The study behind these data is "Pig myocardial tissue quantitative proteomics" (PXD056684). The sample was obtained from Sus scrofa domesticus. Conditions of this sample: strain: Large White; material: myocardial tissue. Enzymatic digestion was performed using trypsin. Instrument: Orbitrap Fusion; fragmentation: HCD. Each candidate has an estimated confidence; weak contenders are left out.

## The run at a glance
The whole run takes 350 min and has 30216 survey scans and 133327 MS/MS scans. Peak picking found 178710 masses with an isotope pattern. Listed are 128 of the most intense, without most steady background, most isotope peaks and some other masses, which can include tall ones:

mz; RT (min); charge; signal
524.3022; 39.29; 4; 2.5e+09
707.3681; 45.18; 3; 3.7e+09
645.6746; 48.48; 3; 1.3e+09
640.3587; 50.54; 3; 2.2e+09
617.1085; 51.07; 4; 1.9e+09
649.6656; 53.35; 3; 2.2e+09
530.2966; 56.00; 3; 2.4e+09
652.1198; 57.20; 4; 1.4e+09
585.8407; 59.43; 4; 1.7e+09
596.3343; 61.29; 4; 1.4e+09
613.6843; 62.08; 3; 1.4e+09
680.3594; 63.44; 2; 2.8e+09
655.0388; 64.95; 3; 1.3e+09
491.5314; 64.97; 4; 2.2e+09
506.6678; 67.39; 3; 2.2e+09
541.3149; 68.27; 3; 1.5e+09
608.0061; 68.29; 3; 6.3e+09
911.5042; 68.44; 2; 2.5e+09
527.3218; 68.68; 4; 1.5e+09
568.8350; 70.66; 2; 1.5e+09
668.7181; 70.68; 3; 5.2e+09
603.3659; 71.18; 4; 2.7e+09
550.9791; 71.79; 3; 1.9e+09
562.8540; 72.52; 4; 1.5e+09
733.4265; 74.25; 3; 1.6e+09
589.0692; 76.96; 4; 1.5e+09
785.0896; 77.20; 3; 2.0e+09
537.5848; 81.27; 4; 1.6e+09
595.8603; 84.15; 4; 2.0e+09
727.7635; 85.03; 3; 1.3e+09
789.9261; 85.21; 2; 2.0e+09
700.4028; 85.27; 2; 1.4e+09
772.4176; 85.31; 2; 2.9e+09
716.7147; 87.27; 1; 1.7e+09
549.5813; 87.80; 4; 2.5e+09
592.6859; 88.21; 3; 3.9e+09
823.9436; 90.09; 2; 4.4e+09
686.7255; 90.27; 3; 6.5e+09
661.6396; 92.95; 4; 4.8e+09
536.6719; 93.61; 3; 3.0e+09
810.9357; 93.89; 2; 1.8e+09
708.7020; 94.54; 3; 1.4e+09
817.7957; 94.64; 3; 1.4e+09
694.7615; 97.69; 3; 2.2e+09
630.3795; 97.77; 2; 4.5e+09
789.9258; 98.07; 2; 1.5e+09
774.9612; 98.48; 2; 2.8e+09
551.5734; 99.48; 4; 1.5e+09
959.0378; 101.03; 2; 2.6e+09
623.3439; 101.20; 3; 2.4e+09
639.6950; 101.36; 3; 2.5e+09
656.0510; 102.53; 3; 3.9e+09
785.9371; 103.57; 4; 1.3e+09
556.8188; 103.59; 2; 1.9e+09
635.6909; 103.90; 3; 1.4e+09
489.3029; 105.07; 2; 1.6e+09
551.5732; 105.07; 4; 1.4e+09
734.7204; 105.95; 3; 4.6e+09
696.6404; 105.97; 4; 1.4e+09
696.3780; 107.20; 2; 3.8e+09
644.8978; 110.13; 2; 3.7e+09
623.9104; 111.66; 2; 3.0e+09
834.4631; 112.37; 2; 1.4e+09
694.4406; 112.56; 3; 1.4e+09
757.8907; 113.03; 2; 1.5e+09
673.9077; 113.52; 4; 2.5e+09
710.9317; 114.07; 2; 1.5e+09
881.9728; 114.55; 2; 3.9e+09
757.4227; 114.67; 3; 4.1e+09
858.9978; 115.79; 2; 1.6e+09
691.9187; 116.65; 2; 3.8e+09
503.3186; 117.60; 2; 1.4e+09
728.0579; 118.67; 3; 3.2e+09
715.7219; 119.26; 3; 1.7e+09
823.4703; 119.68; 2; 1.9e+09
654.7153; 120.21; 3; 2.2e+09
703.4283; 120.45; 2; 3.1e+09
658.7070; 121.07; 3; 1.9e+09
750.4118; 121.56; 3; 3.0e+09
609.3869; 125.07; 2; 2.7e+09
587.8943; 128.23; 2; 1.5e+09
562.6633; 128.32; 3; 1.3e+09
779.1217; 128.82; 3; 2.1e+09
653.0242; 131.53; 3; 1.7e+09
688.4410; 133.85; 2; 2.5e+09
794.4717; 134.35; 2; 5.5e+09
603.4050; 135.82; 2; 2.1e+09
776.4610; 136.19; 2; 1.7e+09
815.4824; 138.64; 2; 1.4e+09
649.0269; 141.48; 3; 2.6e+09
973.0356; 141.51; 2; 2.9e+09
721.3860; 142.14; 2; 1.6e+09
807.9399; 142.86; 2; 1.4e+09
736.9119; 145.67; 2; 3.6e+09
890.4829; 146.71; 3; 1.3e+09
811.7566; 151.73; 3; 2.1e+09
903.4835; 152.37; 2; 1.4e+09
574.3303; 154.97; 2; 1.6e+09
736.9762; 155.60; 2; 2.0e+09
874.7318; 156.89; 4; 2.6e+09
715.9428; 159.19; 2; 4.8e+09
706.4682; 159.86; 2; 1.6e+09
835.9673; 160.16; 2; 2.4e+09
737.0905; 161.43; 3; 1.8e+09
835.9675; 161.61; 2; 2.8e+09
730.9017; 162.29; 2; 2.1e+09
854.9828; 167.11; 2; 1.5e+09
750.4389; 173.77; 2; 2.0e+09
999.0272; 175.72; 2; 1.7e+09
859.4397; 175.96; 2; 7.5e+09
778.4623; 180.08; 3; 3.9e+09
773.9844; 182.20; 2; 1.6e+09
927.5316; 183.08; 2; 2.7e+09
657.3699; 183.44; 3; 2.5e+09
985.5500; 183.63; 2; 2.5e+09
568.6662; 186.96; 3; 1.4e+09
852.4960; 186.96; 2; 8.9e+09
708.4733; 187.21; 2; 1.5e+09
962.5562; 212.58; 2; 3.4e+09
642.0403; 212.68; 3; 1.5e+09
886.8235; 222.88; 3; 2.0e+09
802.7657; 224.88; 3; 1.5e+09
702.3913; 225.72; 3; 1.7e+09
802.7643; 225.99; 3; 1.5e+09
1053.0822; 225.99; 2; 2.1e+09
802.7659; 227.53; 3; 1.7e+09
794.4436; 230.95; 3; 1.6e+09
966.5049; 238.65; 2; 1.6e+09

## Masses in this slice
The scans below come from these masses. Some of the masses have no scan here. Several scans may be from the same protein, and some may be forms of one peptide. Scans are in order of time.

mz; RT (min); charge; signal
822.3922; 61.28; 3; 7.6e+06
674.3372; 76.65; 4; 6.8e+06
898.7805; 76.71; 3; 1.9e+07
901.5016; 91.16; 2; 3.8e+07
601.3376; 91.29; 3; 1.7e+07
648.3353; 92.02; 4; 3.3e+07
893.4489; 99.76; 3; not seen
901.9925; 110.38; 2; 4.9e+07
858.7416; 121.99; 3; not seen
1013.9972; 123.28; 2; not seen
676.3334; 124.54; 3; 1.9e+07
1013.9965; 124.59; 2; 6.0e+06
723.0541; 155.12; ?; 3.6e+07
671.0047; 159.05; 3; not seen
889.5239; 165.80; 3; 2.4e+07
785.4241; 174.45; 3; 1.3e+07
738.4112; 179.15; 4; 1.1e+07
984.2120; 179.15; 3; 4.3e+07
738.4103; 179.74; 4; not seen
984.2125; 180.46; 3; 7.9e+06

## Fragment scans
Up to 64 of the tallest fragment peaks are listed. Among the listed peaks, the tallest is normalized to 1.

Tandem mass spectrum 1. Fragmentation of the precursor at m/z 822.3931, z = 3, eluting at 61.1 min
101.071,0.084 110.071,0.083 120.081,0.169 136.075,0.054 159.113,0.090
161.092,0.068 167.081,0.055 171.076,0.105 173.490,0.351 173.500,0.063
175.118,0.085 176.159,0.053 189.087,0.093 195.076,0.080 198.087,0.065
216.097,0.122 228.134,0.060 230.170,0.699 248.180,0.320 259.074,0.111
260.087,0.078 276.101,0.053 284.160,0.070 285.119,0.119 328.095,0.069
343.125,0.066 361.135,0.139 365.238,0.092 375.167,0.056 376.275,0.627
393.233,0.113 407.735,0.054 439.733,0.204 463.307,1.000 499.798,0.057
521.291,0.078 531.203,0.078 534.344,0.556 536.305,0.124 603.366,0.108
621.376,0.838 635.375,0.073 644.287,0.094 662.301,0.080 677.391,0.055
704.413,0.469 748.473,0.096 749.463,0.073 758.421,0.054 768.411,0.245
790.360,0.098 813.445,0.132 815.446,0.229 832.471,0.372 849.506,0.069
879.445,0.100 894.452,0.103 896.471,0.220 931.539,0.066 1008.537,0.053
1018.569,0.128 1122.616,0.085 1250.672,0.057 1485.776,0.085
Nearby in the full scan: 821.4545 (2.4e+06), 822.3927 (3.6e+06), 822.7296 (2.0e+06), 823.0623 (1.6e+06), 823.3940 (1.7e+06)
Matched peaks: [(376.275, "y1"), (463.307, "y2"), (534.344, "y3"), (621.376, "y4"), (768.411, "y5"), (896.471, "y6"), (189.087, "b2"), (361.135, "b4"), (662.301, "b7"), (790.360, "b8"), (603.366, "y4-H2O"), (704.413, "y5-CH4SO"), (832.471, "y6-CH4SO"), (879.445, "y6-NH3"), (439.733, "y6-H2O^2+"), (931.539, "y7-CH4SO"), (1018.569, "y8-CH4SO"), (171.076, "b2-H2O"), (343.125, "b4-H2O"), (531.203, "b6-H2O"), (644.287, "b7-H2O"), (161.092, "a2"), (198.087, "internal-SQ-H2O"), (216.097, "internal-SQ"), (228.134, "internal-VQ"), (260.087, "internal-SGD"), (276.101, "internal-QM[+15.9949]"), (375.167, "internal-VQM[+15.9949]"), (101.071, "immonium Q"), (120.081, "immonium F"), (230.170, "tag ion")]
Interpretation: TSGDTSLQGSFSSQSVQM[+15.9949]SASK[+229.1629]
ID confidence: 0.90
Lower-ranked matches: -
From: Titin (A0A8D1CN76)

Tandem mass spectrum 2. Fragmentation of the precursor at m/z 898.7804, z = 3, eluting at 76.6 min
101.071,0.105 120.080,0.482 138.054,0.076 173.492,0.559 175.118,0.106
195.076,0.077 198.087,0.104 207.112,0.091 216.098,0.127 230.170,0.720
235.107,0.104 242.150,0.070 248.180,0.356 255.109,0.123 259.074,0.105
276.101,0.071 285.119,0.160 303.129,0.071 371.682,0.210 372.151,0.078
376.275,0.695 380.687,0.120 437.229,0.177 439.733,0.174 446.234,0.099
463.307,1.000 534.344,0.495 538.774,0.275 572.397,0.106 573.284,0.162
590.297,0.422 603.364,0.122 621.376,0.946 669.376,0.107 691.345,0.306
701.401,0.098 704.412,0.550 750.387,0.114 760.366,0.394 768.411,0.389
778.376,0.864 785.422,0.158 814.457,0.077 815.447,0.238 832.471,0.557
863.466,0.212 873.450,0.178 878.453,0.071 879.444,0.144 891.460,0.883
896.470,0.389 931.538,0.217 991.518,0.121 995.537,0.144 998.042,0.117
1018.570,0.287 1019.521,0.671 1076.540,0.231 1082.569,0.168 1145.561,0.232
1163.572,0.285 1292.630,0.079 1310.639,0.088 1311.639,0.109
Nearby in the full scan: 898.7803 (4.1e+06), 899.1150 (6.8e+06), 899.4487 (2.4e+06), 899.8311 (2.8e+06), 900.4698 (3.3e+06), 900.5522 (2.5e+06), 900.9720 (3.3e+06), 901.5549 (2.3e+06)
Compared with scan 1, this peptide measures about 229.16 Da heavier. The peaks in common include that scan's y1, y2, y3, y4, y5 and y6. Moved by the same mass: scan 1's b4 to 590.297, b7 to 891.460, b8 to 1019.521.
Matched peaks: [(376.275, "y1"), (463.307, "y2"), (534.344, "y3"), (621.376, "y4"), (768.411, "y5"), (896.470, "y6"), (995.537, "y7"), (1082.569, "y8"), (590.297, "b4"), (691.345, "b5"), (778.376, "b6"), (891.460, "b7"), (1019.521, "b8"), (1076.540, "b9"), (1163.572, "b10"), (1310.639, "b11"), (603.364, "y4-H2O"), (704.412, "y5-CH4SO"), (832.471, "y6-CH4SO"), (878.453, "y6-H2O"), (879.444, "y6-NH3"), (439.733, "y6-H2O^2+"), (931.538, "y7-CH4SO"), (1018.570, "y8-CH4SO"), (760.366, "b6-H2O"), (873.450, "b7-H2O"), (1145.561, "b10-H2O"), (1292.630, "b11-H2O"), (750.387, "a6"), (863.466, "a7"), (991.518, "a8"), (198.087, "internal-SQ-H2O"), (207.112, "internal-SF-CO"), (216.098, "internal-SQ"), (235.107, "internal-SF"), (242.150, "internal-LQ"), (276.101, "internal-QM[+15.9949]"), (285.119, "internal-SSQ-H2O"), (303.129, "internal-SSQ"), (101.071, "immonium Q"), (120.080, "immonium F"), (230.170, "tag ion"), (1311.639, "b11 isotope")]
Interpretation: [+229.1629]-TSGDTSLQGSFSSQSVQM[+15.9949]SASK[+229.1629]
ID confidence: 0.99
Lower-ranked matches: -
From: Titin (A0A8D1CN76)

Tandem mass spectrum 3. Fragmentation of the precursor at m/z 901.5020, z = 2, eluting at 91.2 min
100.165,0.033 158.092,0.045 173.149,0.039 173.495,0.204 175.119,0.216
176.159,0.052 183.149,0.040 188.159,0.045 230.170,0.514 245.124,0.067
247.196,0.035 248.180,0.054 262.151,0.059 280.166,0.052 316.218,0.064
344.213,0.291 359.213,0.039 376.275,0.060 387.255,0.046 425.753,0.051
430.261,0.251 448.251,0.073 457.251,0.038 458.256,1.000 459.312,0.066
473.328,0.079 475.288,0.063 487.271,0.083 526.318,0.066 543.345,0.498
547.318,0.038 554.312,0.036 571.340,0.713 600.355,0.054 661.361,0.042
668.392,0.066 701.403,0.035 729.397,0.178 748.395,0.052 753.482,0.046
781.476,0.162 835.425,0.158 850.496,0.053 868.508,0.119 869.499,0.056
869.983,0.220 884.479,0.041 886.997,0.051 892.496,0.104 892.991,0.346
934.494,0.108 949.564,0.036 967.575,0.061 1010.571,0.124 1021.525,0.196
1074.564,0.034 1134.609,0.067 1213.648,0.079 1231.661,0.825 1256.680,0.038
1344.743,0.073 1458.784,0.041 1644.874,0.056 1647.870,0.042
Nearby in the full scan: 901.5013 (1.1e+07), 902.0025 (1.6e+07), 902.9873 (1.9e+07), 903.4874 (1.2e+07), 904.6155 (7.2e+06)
Matched peaks: [(175.119, "y1"), (262.151, "y2"), (448.251, "y4"), (547.318, "y5"), (661.361, "y6"), (748.395, "y7"), (835.425, "y8"), (934.494, "y9"), (1021.525, "y10"), (1134.609, "y11"), (1231.661, "y12"), (1344.743, "y13"), (1458.784, "y14"), (344.213, "b1"), (458.256, "b2"), (571.340, "b3"), (668.392, "b4"), (781.476, "b5"), (868.508, "b6"), (967.575, "b7"), (158.092, "y1-NH3"), (245.124, "y2-NH3"), (1213.648, "y12-H2O"), (554.312, "b3-NH3"), (850.496, "b6-H2O"), (949.564, "b7-H2O"), (316.218, "a1"), (430.261, "a2"), (543.345, "a3"), (753.482, "a5"), (892.496, "precursor-H2O^2+"), (892.991, "precursor-NH3^2+"), (230.170, "tag ion")]
Interpretation: [+229.1629]-NNLPISVSSNVSVSR
ID confidence: 0.99
Lower-ranked matches: -
From: Titin (A0A8D1CN76)

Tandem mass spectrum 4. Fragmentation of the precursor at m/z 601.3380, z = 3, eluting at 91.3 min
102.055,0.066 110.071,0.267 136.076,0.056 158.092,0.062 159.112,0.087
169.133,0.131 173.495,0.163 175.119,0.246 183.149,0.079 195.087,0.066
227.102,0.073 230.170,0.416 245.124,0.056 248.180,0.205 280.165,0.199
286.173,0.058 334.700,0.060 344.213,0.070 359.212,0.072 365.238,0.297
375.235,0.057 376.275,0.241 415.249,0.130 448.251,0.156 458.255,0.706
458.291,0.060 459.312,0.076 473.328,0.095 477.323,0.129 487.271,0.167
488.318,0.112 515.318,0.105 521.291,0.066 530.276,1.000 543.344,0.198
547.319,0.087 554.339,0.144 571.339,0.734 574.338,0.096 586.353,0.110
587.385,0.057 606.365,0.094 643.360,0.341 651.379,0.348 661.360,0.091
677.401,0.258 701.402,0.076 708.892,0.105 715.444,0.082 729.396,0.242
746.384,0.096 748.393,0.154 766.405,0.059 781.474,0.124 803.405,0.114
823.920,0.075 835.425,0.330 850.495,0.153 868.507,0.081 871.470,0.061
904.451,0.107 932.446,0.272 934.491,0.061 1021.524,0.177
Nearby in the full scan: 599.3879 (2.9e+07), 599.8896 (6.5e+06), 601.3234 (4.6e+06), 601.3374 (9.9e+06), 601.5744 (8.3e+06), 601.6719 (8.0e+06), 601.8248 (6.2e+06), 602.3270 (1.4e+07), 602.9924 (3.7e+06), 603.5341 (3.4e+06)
Same neutral mass as scan 3, in a different charge state and at about the same time. The peaks in common include scan 3's y1, y4, y5, y6, y7, y8, y9 and y10.
Matched peaks: [(175.119, "y1"), (448.251, "y4"), (547.319, "y5"), (661.360, "y6"), (748.393, "y7"), (835.425, "y8"), (934.491, "y9"), (1021.524, "y10"), (344.213, "b1"), (458.255, "b2"), (571.339, "b3"), (781.474, "b5"), (868.507, "b6"), (158.092, "y1-NH3"), (245.124, "y2-NH3"), (850.495, "b6-H2O"), (543.344, "a3"), (286.173, "internal-VSV"), (230.170, "tag ion")]
Interpretation: [+229.1629]-NNLPISVSSNVSVSR
ID confidence: 0.99
Lower-ranked matches: -
From: Titin (A0A8D1CN76)
Probable second peptide in the scan: [+229.1629]-WVAC[+57.0215]GEPVAETK[+229.1629] (3+, m/z 602.33): y1 376.275, y2 477.323, b2 515.318, b3 586.353, y3 606.365, y4 677.401, b4 746.384, b5 803.405, b6 932.446

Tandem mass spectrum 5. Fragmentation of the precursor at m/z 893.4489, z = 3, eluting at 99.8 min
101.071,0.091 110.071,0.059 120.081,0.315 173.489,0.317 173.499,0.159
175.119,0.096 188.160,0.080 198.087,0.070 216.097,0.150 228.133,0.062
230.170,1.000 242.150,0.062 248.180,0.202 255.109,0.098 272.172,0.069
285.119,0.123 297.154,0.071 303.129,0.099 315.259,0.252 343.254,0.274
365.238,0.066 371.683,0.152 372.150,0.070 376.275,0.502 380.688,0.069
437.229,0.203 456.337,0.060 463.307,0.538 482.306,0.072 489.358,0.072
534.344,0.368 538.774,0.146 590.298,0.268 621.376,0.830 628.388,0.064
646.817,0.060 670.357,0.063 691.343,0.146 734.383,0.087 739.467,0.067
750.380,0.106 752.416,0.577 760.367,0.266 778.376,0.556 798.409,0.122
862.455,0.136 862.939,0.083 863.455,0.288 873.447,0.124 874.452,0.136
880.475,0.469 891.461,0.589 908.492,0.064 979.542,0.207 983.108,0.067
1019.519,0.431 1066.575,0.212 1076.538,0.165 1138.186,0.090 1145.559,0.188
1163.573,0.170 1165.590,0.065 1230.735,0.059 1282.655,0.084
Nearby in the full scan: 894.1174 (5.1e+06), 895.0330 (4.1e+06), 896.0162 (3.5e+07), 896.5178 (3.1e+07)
Against scan 2, this peptide measures about 15.99 Da lighter. Recurring here: scan 2's b7, b8, b9, b10, y1, y2, y3 and y4. Moved by the same mass: scan 2's y5 to 752.416, y6 to 880.475, y7 to 979.542, y8 to 1066.575.
Matched peaks: [(376.275, "y1"), (463.307, "y2"), (534.344, "y3"), (621.376, "y4"), (752.416, "y5"), (880.475, "y6"), (979.542, "y7"), (1066.575, "y8"), (590.298, "b4"), (691.343, "b5"), (778.376, "b6"), (891.461, "b7"), (1019.519, "b8"), (1076.538, "b9"), (1163.573, "b10"), (863.455, "y6-NH3"), (760.367, "b6-H2O"), (873.447, "b7-H2O"), (1145.559, "b10-H2O"), (750.380, "a6"), (198.087, "internal-SQ-H2O"), (216.097, "internal-SQ"), (228.133, "internal-VQ"), (242.150, "internal-LQ"), (285.119, "internal-SSQ-H2O"), (303.129, "internal-SSQ"), (101.071, "immonium Q"), (120.081, "immonium F"), (230.170, "tag ion"), (874.452, "b7-H2O isotope")]
Interpretation: [+229.1629]-TSGDTSLQGSFSSQSVQMSASK[+229.1629]
ID confidence: 0.99
Lower-ranked matches: -
From: Titin (A0A8D1CN76)

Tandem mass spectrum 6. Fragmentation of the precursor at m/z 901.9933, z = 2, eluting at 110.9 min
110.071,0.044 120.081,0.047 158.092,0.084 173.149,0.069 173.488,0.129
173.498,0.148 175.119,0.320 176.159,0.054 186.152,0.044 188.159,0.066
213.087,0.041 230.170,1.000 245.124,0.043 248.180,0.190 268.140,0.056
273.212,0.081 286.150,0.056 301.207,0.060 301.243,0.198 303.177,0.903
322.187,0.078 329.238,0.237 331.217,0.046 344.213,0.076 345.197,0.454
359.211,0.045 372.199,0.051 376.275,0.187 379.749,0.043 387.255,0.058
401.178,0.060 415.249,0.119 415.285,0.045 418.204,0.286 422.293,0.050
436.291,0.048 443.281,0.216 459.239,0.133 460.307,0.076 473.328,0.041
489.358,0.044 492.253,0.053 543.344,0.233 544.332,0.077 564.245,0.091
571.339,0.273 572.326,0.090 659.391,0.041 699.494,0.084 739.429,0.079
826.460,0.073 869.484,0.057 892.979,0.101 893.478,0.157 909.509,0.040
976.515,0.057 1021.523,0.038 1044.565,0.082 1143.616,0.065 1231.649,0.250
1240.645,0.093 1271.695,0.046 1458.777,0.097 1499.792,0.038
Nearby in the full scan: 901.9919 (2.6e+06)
Against scan 4, this peptide measures about 0.98 Da heavier. Shared peaks include scan 4's y1 and y10. Shifted by that mass: that scan's b1 to 345.197, b2 to 459.239, b3 to 572.326, b6 to 869.484.
Matched peaks: [(175.119, "y1"), (1021.523, "y10"), (1231.649, "y12"), (1458.777, "y14"), (345.197, "b1"), (459.239, "b2"), (572.326, "b3"), (869.484, "b6"), (158.092, "y1-NH3"), (245.124, "y2-NH3"), (544.332, "a3"), (892.979, "precursor-H2O^2+"), (893.478, "precursor-NH3^2+"), (230.170, "tag ion")]
Interpretation: [+229.1629]-N[+0.9840]NLPISVSSNVSVSR
ID confidence: 0.65
Lower-ranked matches: -
From: Titin (A0A8D1CN76), if the peptide is right

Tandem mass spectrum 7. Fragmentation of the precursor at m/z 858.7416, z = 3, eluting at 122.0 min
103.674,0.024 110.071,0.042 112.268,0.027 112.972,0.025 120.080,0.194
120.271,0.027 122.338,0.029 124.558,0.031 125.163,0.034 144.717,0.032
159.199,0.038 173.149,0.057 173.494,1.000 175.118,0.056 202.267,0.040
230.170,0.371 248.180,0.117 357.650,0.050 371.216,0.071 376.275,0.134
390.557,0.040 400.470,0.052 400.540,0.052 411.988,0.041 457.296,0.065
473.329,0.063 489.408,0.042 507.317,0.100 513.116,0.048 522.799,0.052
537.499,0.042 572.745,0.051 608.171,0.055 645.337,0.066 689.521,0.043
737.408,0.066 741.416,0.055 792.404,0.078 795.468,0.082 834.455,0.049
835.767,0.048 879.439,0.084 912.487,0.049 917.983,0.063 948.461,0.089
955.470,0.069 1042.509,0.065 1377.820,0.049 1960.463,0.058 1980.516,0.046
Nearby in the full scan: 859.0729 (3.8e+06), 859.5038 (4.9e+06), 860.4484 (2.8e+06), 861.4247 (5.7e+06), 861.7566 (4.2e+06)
Matched peaks: [(376.275, "y1"), (507.317, "y2"), (737.408, "y4"), (955.470, "y6"), (1042.509, "y7"), (645.337, "b4"), (792.404, "b5"), (879.439, "b6"), (948.461, "b7-H2O"), (120.080, "immonium F"), (230.170, "tag ion")]
Interpretation: [+229.1629]-QEASFSSFSSSSASSMTEMK[+229.1629]
ID confidence: 0.90
Lower-ranked matches: -
From: Titin (A0A8D1CN76)

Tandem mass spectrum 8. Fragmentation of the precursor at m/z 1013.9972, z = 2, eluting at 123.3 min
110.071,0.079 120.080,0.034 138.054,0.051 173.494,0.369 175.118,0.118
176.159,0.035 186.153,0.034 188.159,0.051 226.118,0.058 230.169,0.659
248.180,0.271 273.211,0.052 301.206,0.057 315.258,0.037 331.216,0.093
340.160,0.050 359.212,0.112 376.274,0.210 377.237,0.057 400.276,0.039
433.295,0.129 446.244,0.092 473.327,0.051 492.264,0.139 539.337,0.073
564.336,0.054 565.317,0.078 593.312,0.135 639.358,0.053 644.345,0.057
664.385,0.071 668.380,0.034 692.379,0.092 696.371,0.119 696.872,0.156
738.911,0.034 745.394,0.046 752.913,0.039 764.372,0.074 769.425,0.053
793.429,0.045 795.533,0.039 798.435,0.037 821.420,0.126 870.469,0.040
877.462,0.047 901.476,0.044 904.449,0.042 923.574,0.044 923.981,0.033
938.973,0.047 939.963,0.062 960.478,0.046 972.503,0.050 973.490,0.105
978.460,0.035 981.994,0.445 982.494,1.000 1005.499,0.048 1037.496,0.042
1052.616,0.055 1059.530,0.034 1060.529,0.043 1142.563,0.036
Matched peaks: [(376.274, "y1"), (433.295, "y2"), (564.336, "y3"), (798.435, "y5"), (972.503, "y7"), (1059.530, "y8"), (359.212, "b1"), (446.244, "b2"), (593.312, "b3"), (692.379, "b4"), (821.420, "b5"), (1142.563, "y9-CH4SO"), (331.216, "a1"), (565.317, "a3"), (664.385, "a4"), (793.429, "a5"), (981.994, "precursor-CH4SO^2+"), (120.080, "immonium F"), (230.169, "tag ion"), (982.494, "precursor-CH4SO^2+ isotope"), (1060.529, "y8 isotope")]
Interpretation: [+229.1629]-ESFVEM[+15.9949]SSSSFMGK[+229.1629]
ID confidence: 0.99
Lower-ranked matches: -
From: Titin (A0A8D1CN76)

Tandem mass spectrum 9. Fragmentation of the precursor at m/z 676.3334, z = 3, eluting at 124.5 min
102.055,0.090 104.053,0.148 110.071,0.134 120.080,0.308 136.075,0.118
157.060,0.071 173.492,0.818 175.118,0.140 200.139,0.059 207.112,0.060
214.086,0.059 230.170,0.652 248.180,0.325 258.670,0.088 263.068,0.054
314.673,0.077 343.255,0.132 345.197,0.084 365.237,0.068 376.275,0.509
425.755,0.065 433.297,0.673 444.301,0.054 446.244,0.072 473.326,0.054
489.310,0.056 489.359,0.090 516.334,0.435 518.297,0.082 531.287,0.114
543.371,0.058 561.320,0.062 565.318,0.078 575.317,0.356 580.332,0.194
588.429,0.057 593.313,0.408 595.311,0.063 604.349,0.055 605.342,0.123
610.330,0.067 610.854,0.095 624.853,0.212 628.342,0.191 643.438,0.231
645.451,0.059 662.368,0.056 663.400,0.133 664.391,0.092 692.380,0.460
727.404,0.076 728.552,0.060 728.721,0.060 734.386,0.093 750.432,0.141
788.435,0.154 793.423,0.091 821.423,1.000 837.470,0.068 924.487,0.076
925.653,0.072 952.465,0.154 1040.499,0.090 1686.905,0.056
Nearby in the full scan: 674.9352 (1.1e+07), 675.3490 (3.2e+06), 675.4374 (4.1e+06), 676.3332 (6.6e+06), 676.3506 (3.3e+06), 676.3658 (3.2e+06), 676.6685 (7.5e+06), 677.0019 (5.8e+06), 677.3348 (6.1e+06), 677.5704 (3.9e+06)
The same neutral mass as scan 8, at another charge. A modification may sit on another residue here, which would move the fragments between the two sites. Recurring here: scan 8's b2, b3, b4, b5, y1 and y2.
Matched peaks: [(376.275, "y1"), (433.297, "y2"), (580.332, "y3"), (727.404, "y4"), (446.244, "b2"), (593.313, "b3"), (692.380, "b4"), (821.423, "b5"), (952.465, "b6"), (516.334, "y3-CH4SO"), (663.400, "y4-CH4SO"), (750.432, "y5-CH4SO"), (837.470, "y6-CH4SO"), (565.318, "a3"), (793.423, "a5"), (102.055, "immonium E"), (104.053, "immonium M"), (120.080, "immonium F"), (230.170, "tag ion")]
Interpretation: [+229.1629]-ESFVEMSSSSFM[+15.9949]GK[+229.1629]
ID confidence: 0.99
Lower-ranked matches: -
From: Titin (A0A8D1CN76)

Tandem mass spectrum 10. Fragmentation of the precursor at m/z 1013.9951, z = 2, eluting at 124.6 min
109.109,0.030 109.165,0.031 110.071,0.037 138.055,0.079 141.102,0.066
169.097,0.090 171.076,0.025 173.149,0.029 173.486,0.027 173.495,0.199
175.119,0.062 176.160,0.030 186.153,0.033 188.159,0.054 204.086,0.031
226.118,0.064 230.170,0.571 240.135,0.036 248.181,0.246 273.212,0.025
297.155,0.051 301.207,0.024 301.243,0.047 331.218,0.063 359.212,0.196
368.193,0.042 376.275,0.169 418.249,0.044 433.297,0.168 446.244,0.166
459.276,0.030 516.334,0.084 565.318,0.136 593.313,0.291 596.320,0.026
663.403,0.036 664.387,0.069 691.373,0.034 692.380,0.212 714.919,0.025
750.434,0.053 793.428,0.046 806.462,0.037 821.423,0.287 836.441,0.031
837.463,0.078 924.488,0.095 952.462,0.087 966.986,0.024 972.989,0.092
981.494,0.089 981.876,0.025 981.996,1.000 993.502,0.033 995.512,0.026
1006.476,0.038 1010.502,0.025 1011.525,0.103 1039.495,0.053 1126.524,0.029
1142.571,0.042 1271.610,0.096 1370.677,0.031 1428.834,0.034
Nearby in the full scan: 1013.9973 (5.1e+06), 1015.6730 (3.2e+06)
Same neutral mass as scan 9, in a different charge state and at about the same time. Shared peaks include that scan's b2, b3, b4, b5, b6, y1 and y2.
Matched peaks: [(376.275, "y1"), (433.297, "y2"), (359.212, "b1"), (446.244, "b2"), (593.313, "b3"), (692.380, "b4"), (821.423, "b5"), (952.462, "b6"), (1039.495, "b7"), (1126.524, "b8"), (516.334, "y3-CH4SO"), (663.403, "y4-CH4SO"), (750.434, "y5-CH4SO"), (837.463, "y6-CH4SO"), (1011.525, "y8-CH4SO"), (1142.571, "y9-CH4SO"), (1271.610, "y10-CH4SO"), (1370.677, "y11-CH4SO"), (331.218, "a1"), (418.249, "a2"), (565.318, "a3"), (664.387, "a4"), (793.428, "a5"), (981.996, "precursor-CH4SO^2+"), (230.170, "tag ion")]
Interpretation: [+229.1629]-ESFVEMSSSSFM[+15.9949]GK[+229.1629]
ID confidence: 0.99
Lower-ranked matches: -
From: Titin (A0A8D1CN76)

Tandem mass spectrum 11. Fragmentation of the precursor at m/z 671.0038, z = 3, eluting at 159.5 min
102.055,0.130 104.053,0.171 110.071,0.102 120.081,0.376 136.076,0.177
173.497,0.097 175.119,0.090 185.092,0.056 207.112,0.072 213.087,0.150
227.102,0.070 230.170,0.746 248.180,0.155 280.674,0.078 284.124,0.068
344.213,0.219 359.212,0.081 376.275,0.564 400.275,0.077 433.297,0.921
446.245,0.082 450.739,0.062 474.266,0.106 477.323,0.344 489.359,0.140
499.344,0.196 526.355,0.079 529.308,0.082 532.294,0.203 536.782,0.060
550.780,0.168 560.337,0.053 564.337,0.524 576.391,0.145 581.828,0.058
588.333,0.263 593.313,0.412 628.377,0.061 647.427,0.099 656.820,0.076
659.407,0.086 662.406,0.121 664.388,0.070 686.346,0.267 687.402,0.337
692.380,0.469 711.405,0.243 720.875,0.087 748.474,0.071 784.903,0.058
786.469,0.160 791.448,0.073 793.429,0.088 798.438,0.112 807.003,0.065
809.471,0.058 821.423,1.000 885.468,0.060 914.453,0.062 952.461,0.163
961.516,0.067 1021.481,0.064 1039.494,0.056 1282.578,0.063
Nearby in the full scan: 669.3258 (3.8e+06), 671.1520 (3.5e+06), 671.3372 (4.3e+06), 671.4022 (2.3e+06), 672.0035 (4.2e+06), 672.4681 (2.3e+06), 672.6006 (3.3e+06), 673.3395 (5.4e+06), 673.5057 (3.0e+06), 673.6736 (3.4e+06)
Against scan 10, the neutral mass is about 15.99 Da lighter. Recurring here: scan 10's b2, b3, b4, b5, b6, b7, y1 and y2.
Matched peaks: [(376.275, "y1"), (433.297, "y2"), (564.337, "y3"), (711.405, "y4"), (798.438, "y5"), (885.468, "y6"), (359.212, "b1"), (446.245, "b2"), (593.313, "b3"), (692.380, "b4"), (821.423, "b5"), (952.461, "b6"), (1039.494, "b7"), (1021.481, "b7-H2O"), (1282.578, "b10-H2O"), (664.388, "a4"), (793.429, "a5"), (102.055, "immonium E"), (104.053, "immonium M"), (120.081, "immonium F"), (230.170, "tag ion")]
Interpretation: [+229.1629]-ESFVEMSSSSFMGK[+229.1629]
ID confidence: 0.99
Lower-ranked matches: -
From: Titin (A0A8D1CN76)
Probable second peptide in the scan: [+229.1629]-NPFVVPDAPK[+229.1629]APEITAVTK[+229.1629] (4+, m/z 671.15): y2 477.323, y3 576.391, b3 588.333, y4 647.427, b4 687.402, y5 748.474, b5 786.469

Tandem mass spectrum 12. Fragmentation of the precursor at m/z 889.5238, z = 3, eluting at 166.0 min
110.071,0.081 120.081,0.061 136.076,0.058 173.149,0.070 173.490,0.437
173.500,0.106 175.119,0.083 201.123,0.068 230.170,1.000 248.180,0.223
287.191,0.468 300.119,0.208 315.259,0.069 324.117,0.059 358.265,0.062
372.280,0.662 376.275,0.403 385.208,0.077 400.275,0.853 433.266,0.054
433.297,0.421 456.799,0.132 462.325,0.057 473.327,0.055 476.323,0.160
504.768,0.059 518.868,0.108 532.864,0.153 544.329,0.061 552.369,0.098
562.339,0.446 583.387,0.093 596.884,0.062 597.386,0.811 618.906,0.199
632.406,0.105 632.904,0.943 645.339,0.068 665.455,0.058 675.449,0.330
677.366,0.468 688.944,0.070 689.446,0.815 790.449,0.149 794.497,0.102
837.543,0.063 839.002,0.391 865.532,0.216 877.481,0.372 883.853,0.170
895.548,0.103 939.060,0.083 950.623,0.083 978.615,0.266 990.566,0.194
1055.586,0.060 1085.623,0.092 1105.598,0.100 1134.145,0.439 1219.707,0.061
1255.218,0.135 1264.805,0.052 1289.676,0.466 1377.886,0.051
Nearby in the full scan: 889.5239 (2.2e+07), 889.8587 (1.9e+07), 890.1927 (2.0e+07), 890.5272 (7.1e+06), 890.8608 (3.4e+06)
Matched peaks: [(376.275, "y1"), (433.297, "y2"), (562.339, "y3"), (677.366, "y4"), (790.449, "y5"), (877.481, "y6"), (990.566, "y7"), (1105.598, "y8"), (1289.676, "y10"), (645.339, "y10^2+"), (1085.623, "y16^2+"), (1134.145, "y17^2+"), (287.191, "b1"), (400.275, "b2"), (476.323, "b5^2+"), (532.864, "b6^2+"), (597.386, "b7^2+"), (1264.805, "b8"), (632.904, "b8^2+"), (1377.886, "b9"), (689.446, "b9^2+"), (839.002, "b12^2+"), (895.548, "b13^2+"), (939.060, "b14^2+"), (358.265, "y1-H2O"), (544.329, "y3-H2O"), (372.280, "a2"), (883.853, "precursor-NH3^3+"), (201.123, "internal-IS"), (300.119, "internal-PSD"), (552.369, "internal-PPK[+229.1629]"), (665.455, "internal-IPPK[+229.1629]"), (794.497, "internal-PPK[+229.1629]IE"), (865.532, "internal-PPK[+229.1629]IEA"), (230.170, "tag ion")]
Interpretation: [+229.1629]-GIPPK[+229.1629]IEALPSDISIDEGK[+229.1629]
ID confidence: 0.99
Lower-ranked matches: -
From: Titin (A0A8D1CN76)

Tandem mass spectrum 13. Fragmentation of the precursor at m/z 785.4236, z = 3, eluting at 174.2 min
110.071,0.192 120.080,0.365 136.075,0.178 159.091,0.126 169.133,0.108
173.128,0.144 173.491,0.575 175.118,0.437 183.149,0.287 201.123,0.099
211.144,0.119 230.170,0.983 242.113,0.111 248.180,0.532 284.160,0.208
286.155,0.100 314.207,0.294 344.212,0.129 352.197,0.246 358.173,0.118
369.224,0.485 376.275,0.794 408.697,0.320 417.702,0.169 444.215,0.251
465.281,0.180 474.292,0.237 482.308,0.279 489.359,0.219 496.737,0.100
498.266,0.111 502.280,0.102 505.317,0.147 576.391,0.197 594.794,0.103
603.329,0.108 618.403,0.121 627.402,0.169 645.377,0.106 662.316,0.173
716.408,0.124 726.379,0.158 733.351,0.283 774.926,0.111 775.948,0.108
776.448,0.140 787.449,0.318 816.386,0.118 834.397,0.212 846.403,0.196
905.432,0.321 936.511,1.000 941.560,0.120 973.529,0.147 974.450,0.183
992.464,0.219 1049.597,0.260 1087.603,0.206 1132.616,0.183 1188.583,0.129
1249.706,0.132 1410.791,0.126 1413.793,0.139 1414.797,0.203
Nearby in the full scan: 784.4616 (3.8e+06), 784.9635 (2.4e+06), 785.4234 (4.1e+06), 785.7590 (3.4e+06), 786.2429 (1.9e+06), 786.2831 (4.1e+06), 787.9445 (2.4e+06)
Matched peaks: [(175.118, "y1"), (369.224, "y3"), (498.266, "y4"), (726.379, "y6"), (936.511, "y8"), (1049.597, "y9"), (1249.706, "y11"), (662.316, "b4"), (733.351, "b5"), (834.397, "b6"), (905.432, "b7"), (992.464, "b8"), (352.197, "y3-NH3"), (716.408, "y13-H2O^2+"), (816.386, "b6-H2O"), (974.450, "b8-H2O"), (1188.583, "b10-H2O"), (314.207, "internal-LTV"), (230.170, "tag ion")]
Interpretation: [+229.1629]-GQC[+57.0215]SATASLTVLPLVEEPPR
ID confidence: 0.98
Lower-ranked matches: -
From: Titin (A0A8D1CN76)

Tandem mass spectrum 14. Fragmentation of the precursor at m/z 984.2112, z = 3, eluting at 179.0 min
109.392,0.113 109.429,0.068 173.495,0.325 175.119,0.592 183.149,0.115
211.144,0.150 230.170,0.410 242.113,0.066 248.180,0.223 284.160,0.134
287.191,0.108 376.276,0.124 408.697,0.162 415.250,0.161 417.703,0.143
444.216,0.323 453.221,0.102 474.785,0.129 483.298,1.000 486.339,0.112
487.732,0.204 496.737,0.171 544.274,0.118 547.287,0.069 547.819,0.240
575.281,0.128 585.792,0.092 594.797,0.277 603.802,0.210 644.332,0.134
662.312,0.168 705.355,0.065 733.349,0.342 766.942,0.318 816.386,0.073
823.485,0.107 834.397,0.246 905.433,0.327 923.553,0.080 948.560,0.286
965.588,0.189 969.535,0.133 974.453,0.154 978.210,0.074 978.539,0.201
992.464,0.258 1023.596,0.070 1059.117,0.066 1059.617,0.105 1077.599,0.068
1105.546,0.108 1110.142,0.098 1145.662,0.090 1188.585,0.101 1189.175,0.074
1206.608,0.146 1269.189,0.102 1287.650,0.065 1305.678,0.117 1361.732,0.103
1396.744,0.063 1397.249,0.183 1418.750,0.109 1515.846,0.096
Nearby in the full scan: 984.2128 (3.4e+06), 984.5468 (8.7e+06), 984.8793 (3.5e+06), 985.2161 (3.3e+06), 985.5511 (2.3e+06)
Against scan 13, this peptide measures about 596.36 Da heavier. Shared peaks include scan 13's b4, b5, b6, b7, b8 and y1. Moved by the same mass: scan 13's y3 to 965.588 (y8 here).
Matched peaks: [(175.119, "y1"), (486.339, "y4"), (965.588, "y8"), (483.298, "y8^2+"), (547.819, "y9^2+"), (766.942, "y13^2+"), (823.485, "y14^2+"), (1023.596, "y18^2+"), (1059.117, "y19^2+"), (287.191, "b1"), (415.250, "b2"), (575.281, "b3"), (662.312, "b4"), (733.349, "b5"), (834.397, "b6"), (905.433, "b7"), (992.464, "b8"), (1105.546, "b9"), (1206.608, "b10"), (1418.750, "b12"), (948.560, "y8-NH3"), (474.785, "y8-NH3^2+"), (1077.599, "y9-NH3"), (1515.846, "y13-NH3"), (816.386, "b6-H2O"), (974.453, "b8-H2O"), (1188.585, "b10-H2O"), (1287.650, "b11-H2O"), (547.287, "a3"), (705.355, "a5"), (978.210, "precursor-H2O^3+"), (978.539, "precursor-NH3^3+"), (183.149, "internal-LP-CO"), (211.144, "internal-LP"), (230.170, "tag ion"), (1059.617, "y19^2+ isotope")]
Interpretation: [+229.1629]-GQC[+57.0215]SATASLTVLPLVEEPPREVVLR
ID confidence: 0.99
Lower-ranked matches: -
From: Titin (A0A8D1CN76)

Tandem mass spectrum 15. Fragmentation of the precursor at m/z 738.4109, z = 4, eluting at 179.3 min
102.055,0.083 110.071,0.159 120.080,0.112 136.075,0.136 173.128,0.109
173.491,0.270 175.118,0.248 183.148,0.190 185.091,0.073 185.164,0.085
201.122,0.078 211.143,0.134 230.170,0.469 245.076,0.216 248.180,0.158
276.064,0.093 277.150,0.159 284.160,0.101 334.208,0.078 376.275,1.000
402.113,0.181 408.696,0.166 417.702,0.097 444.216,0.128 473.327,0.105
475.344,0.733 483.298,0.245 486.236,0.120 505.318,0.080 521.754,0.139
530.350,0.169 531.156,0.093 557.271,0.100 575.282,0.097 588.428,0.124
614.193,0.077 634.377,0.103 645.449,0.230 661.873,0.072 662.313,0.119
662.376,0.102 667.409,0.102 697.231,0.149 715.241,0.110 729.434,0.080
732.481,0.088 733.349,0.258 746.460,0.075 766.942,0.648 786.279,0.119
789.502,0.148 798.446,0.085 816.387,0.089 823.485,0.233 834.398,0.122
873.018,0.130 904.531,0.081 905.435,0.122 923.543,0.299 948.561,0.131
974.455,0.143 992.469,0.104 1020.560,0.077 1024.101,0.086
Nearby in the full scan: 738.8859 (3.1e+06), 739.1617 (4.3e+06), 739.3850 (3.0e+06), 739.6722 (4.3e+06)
The same neutral mass as scan 14, in a different charge state and at about the same time. Recurring here: that scan's b5, b6, b7, b8, y1, y8^2+, y13^2+ and y14^2+.
Matched peaks: [(175.118, "y1"), (483.298, "y8^2+"), (661.873, "y11^2+"), (766.942, "y13^2+"), (823.485, "y14^2+"), (873.018, "y15^2+"), (923.543, "y16^2+"), (575.282, "b3"), (662.313, "b4"), (733.349, "b5"), (834.398, "b6"), (905.435, "b7"), (992.469, "b8"), (948.561, "y8-NH3"), (557.271, "b3-H2O"), (816.387, "b6-H2O"), (974.455, "b8-H2O"), (102.055, "immonium E"), (230.170, "tag ion"), (662.376, "y11^2+ isotope")]
Interpretation: [+229.1629]-GQC[+57.0215]SATASLTVLPLVEEPPREVVLR
ID confidence: 0.99
Lower-ranked matches: -
From: Titin (A0A8D1CN76)

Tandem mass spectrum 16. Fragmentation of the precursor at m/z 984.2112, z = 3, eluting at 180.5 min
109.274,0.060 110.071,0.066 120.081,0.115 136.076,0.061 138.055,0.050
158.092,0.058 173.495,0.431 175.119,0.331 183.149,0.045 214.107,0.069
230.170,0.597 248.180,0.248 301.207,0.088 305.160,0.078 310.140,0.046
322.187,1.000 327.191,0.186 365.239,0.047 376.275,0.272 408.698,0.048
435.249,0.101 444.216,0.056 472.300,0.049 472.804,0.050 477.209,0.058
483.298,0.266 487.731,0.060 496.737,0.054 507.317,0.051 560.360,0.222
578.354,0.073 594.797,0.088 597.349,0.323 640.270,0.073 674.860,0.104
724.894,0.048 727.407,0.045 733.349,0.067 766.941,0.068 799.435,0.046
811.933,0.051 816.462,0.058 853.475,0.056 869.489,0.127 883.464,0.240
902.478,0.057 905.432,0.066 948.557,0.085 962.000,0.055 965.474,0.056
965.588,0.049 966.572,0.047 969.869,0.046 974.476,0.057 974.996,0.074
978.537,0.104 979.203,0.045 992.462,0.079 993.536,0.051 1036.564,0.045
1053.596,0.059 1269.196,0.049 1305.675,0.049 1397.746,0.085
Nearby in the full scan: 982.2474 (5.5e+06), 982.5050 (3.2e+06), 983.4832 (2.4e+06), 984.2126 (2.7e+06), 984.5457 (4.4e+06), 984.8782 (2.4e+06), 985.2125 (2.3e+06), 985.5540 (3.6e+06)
The same precursor as scan 14, but 2 min later. Shared peaks include that scan's b5, b7, b8, y1, y8, y8^2+ and y13^2+.
Matched peaks: [(175.119, "y1"), (965.588, "y8"), (483.298, "y8^2+"), (766.941, "y13^2+"), (733.349, "b5"), (905.432, "b7"), (992.462, "b8"), (1305.675, "b11"), (158.092, "y1-NH3"), (948.557, "y8-NH3"), (978.537, "precursor-NH3^3+"), (230.170, "tag ion")]
Interpretation: [+229.1629]-GQC[+57.0215]SATASLTVLPLVEEPPREVVLR
ID confidence: 0.90
Lower-ranked matches: -
From: Titin (A0A8D1CN76)

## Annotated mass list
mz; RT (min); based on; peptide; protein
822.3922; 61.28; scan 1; TSGDTSLQGSFSSQSVQM[+15.9949]SASK[+229.1629]; Titin (A0A8D1CN76)
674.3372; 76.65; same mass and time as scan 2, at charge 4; [+229.1629]-TSGDTSLQGSFSSQSVQM[+15.9949]SASK[+229.1629]; Titin (A0A8D1CN76)
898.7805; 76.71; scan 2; [+229.1629]-TSGDTSLQGSFSSQSVQM[+15.9949]SASK[+229.1629]; Titin (A0A8D1CN76)
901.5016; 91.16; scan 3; [+229.1629]-NNLPISVSSNVSVSR; Titin (A0A8D1CN76)
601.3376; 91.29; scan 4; [+229.1629]-NNLPISVSSNVSVSR; Titin (A0A8D1CN76)
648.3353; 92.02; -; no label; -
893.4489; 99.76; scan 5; [+229.1629]-TSGDTSLQGSFSSQSVQMSASK[+229.1629]; Titin (A0A8D1CN76)
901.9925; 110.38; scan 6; [+229.1629]-N[+0.9840]NLPISVSSNVSVSR (uncertain); Titin (A0A8D1CN76), if the peptide is right
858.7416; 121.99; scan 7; [+229.1629]-QEASFSSFSSSSASSMTEMK[+229.1629]; Titin (A0A8D1CN76)
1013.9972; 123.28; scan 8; [+229.1629]-ESFVEM[+15.9949]SSSSFMGK[+229.1629]; Titin (A0A8D1CN76)
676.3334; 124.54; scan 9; [+229.1629]-ESFVEMSSSSFM[+15.9949]GK[+229.1629]; Titin (A0A8D1CN76)
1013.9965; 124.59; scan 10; [+229.1629]-ESFVEMSSSSFM[+15.9949]GK[+229.1629]; Titin (A0A8D1CN76)
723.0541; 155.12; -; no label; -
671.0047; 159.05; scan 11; [+229.1629]-ESFVEMSSSSFMGK[+229.1629]; Titin (A0A8D1CN76)
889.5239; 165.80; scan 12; [+229.1629]-GIPPK[+229.1629]IEALPSDISIDEGK[+229.1629]; Titin (A0A8D1CN76)
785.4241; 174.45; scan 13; [+229.1629]-GQC[+57.0215]SATASLTVLPLVEEPPR; Titin (A0A8D1CN76)
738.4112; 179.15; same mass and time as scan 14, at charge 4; [+229.1629]-GQC[+57.0215]SATASLTVLPLVEEPPREVVLR; Titin (A0A8D1CN76)
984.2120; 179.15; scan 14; [+229.1629]-GQC[+57.0215]SATASLTVLPLVEEPPREVVLR; Titin (A0A8D1CN76)
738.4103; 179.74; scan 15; [+229.1629]-GQC[+57.0215]SATASLTVLPLVEEPPREVVLR; Titin (A0A8D1CN76)
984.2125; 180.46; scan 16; [+229.1629]-GQC[+57.0215]SATASLTVLPLVEEPPREVVLR; Titin (A0A8D1CN76)

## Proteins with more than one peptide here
- Scans 1, 2, 3, 4, 5, 7, 8, 9, 10, 11, 12, 13, 14, 15 and 16: 7 peptides of Titin (A0A8D1CN76). These scans cover residues 26769-26783, 26812-26878, 26892-26905 and 26925-26943 of its 27023 residues. Scan 6 may belong here too.